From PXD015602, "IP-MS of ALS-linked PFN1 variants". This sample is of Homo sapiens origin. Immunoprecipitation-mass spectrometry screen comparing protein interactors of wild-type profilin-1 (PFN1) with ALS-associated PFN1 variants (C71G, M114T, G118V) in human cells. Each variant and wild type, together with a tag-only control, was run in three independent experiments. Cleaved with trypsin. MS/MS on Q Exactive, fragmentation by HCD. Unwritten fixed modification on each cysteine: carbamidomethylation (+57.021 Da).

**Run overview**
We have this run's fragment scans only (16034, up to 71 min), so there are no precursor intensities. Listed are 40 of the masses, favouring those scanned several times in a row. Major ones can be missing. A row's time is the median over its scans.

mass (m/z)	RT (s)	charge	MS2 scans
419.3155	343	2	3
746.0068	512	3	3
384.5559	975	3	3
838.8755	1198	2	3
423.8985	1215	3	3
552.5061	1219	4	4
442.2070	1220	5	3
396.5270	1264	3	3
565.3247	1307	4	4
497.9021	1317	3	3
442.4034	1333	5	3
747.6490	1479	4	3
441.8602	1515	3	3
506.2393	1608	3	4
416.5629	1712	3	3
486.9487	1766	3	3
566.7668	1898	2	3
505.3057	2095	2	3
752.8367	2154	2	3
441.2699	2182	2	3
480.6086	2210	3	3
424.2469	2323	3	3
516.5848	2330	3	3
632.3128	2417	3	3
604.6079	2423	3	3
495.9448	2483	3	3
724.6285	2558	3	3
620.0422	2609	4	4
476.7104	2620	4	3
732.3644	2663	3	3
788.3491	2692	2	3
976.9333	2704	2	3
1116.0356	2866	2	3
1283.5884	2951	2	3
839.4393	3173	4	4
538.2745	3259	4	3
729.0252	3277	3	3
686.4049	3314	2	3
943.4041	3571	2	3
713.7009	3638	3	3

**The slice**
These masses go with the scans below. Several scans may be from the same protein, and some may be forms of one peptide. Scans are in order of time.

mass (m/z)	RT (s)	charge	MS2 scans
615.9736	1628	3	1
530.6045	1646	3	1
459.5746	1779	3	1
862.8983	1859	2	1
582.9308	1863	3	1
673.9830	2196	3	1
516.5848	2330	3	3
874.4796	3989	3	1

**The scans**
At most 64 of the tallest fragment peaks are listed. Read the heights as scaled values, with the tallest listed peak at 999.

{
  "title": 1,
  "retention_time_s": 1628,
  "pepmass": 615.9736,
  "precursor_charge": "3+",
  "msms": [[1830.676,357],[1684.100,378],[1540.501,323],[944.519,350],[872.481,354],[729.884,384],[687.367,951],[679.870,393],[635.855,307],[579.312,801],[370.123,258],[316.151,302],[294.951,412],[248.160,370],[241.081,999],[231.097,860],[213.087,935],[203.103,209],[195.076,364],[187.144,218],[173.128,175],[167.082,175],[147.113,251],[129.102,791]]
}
Labelled peaks: 129.102 -> y1-H2O; 147.113 -> y1; 231.097 -> a2; 241.081 -> b2-H2O; 248.160 -> y2; 316.151 -> int SID; 370.123 -> b3-H2O; 579.312 -> y11²⁺; 635.855 -> y12²⁺; 687.367 -> y6; 729.884 -> y14²⁺; 872.481 -> y8
Shortlist:
1. EEETSIDVAGKPNEVTK: 0.90

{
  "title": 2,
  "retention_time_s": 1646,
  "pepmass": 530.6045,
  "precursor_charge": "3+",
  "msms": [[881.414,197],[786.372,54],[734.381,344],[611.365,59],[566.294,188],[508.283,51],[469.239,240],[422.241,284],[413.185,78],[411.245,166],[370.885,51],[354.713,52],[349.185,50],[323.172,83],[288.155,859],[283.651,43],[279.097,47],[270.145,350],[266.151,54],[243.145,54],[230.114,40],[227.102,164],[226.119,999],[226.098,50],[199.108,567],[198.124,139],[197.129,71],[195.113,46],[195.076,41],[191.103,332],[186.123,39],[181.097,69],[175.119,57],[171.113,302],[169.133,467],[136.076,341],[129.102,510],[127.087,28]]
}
Labelled peaks: 169.133 -> int PV-CO; 171.113 -> int PT-CO; 181.097 -> int PT-H2O; 186.123 -> int GK; 191.103 -> y2; 195.113 -> int PP; 197.129 -> int PV; 199.108 -> int PT; 226.119 -> b3-NH3; 227.102 -> int PE; 243.145 -> b3; 266.151 -> int PPA; 270.145 -> y3-H2O; 283.651 -> b6²⁺; 288.155 -> y3; 323.172 -> b4-NH3; 413.185 -> int PPAM(ox); 422.241 -> int PQPV; 469.239 -> b5; 566.294 -> b6; 734.381 -> b8; 881.414 -> b9
Shortlist:
1. GGKPEPPAM(ox)PQPVPTA: 0.90

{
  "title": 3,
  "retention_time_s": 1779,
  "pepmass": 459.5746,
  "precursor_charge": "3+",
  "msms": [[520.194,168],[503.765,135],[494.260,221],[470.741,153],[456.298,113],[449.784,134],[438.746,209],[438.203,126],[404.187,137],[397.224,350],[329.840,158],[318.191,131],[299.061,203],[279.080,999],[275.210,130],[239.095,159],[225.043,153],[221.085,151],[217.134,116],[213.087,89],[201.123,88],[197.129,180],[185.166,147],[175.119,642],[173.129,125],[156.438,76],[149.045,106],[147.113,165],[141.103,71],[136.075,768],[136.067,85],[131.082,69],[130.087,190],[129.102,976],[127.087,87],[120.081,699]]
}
Labelled peaks: no ion series assigned
Shortlist: unassigned

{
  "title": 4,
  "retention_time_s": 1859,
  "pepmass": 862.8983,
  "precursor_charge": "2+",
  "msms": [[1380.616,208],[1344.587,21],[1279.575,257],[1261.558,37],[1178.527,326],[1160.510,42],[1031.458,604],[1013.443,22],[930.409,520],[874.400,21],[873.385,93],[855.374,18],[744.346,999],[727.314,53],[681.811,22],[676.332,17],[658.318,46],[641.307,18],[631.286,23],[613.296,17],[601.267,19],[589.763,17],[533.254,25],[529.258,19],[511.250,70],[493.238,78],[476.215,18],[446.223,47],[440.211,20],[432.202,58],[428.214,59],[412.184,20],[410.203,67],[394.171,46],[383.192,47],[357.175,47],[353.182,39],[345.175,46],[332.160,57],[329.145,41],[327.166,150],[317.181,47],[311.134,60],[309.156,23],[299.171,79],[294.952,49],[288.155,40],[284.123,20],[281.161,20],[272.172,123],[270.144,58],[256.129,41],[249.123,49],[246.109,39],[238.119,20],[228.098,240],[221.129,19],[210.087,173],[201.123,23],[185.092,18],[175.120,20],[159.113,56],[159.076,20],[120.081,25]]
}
Labelled peaks: 120.081 -> imm(F); 159.076 -> b2; 175.120 -> y1; 201.123 -> int VT; 221.129 -> int TF-CO; 228.098 -> b3-H2O; 246.109 -> b3; 249.123 -> int TF; 270.144 -> int SVT-H2O; 272.172 -> y2; 284.123 -> int GEP; 288.155 -> int SVT; 317.181 -> a4; 327.166 -> b4-H2O; 345.175 -> b4; 428.214 -> b5-H2O; 432.202 -> y3; 446.223 -> b5; 529.258 -> b6-H2O; 533.254 -> y4; 589.763 -> y10²⁺; 631.286 -> y11-H2O²⁺; 676.332 -> b7-H2O; 681.811 -> y12-H2O²⁺; 727.314 -> y6-NH3; 744.346 -> y6; 855.374 -> y7-H2O; 873.385 -> y7; 930.409 -> y8; 1013.443 -> y9-H2O; 1031.458 -> y9; 1160.510 -> y10-H2O; 1178.527 -> y10; 1261.558 -> y11-H2O; 1279.575 -> y11; 1380.616 -> y12
Shortlist:
1. ASSVTTFTGEPNTCPR: 0.99

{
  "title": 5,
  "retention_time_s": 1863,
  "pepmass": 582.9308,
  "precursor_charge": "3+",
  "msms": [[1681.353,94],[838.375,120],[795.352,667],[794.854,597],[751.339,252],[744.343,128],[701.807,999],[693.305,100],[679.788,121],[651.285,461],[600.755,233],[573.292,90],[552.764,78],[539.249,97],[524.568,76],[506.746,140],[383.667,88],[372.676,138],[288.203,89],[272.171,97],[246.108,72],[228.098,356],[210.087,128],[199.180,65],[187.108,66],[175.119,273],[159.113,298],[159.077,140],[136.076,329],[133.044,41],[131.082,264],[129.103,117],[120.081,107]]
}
Against scan 4, this peptide measures about 21.99 Da heavier. The peaks in common include scan 4's b2, b3, y1, y2 and y6. Moved by the same mass, divided by the ion's charge: scan 4's y10²⁺ to 600.755.
Labelled peaks: 120.081 -> imm(F); 131.082 -> a2; 133.044 -> imm(C(cam)); 159.077 -> b2; 159.113 -> int SV-CO; 175.119 -> y1; 187.108 -> int SV; 228.098 -> b3-H2O; 246.108 -> b3; 272.171 -> y2; 372.676 -> y6²⁺; 600.755 -> y10²⁺; 651.285 -> y11²⁺; 701.807 -> y12²⁺; 744.343 -> y6; 751.339 -> y13²⁺; 794.854 -> y14²⁺; 795.352 -> y14²⁺ M+1; 838.375 -> y15²⁺
Shortlist:
1. ASSVTTFTGEPNTCPR and a sodium ion in place of a proton (+21.982 Da), position not fixed by the fragments: 0.90

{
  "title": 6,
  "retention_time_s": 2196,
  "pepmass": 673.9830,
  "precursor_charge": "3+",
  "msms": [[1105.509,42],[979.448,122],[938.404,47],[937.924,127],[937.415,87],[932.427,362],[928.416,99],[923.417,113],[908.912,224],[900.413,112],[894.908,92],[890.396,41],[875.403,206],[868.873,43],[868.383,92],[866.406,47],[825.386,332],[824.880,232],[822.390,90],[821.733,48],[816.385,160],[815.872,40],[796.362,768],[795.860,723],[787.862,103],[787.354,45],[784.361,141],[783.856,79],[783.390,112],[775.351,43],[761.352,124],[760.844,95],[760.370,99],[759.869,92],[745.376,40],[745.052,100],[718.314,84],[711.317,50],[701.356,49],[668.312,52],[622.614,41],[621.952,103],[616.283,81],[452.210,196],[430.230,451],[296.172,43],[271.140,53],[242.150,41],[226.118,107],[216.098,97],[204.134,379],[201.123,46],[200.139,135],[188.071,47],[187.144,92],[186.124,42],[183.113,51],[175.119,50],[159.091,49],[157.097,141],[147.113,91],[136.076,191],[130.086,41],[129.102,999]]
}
Labelled peaks: no ion series assigned
Shortlist: not identified

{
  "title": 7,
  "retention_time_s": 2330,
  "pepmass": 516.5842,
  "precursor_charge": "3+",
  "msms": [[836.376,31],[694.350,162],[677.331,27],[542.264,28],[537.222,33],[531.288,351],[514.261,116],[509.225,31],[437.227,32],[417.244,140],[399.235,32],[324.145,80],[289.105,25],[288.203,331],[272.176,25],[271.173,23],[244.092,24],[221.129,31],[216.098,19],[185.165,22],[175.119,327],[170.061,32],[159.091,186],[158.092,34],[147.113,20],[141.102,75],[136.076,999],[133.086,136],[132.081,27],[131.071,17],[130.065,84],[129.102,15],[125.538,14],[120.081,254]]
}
Labelled peaks: no ion series assigned
Shortlist: no reliable match

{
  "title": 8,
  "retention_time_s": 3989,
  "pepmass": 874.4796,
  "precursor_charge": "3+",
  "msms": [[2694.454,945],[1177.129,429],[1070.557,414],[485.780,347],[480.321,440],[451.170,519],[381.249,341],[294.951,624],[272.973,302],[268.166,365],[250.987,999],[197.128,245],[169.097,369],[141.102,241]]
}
Labelled peaks: 141.102 -> a2; 169.097 -> b2; 268.166 -> b3; 381.249 -> b4; 480.321 -> b5; 1070.557 -> y19²⁺
Shortlist:
1. APVLVALALIEGGM(ox)KYEDAVQFIR as its M+2 isotope: 0.60

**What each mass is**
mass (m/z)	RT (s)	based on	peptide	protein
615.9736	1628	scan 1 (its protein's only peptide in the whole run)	EEETSIDVAGKPNEVTK	SLC16A1 (rests on one peptide)
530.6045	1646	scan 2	GGKPEPPAM(ox)PQPVPTA	RPS3
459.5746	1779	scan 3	not assigned	-
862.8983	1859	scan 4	ASSVTTFTGEPNTCPR	CRIP2
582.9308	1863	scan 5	ASSVTTFTGEPNTCPR, carrying a sodium ion in place of a proton (+21.982 Da) at an undetermined site	CRIP2
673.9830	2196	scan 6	not assigned	-
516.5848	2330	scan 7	not assigned	-
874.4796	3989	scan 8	APVLVALALIEGGM(ox)KYEDAVQFIR as its M+2 isotope (uncertain)	PTP4A1, if the peptide is right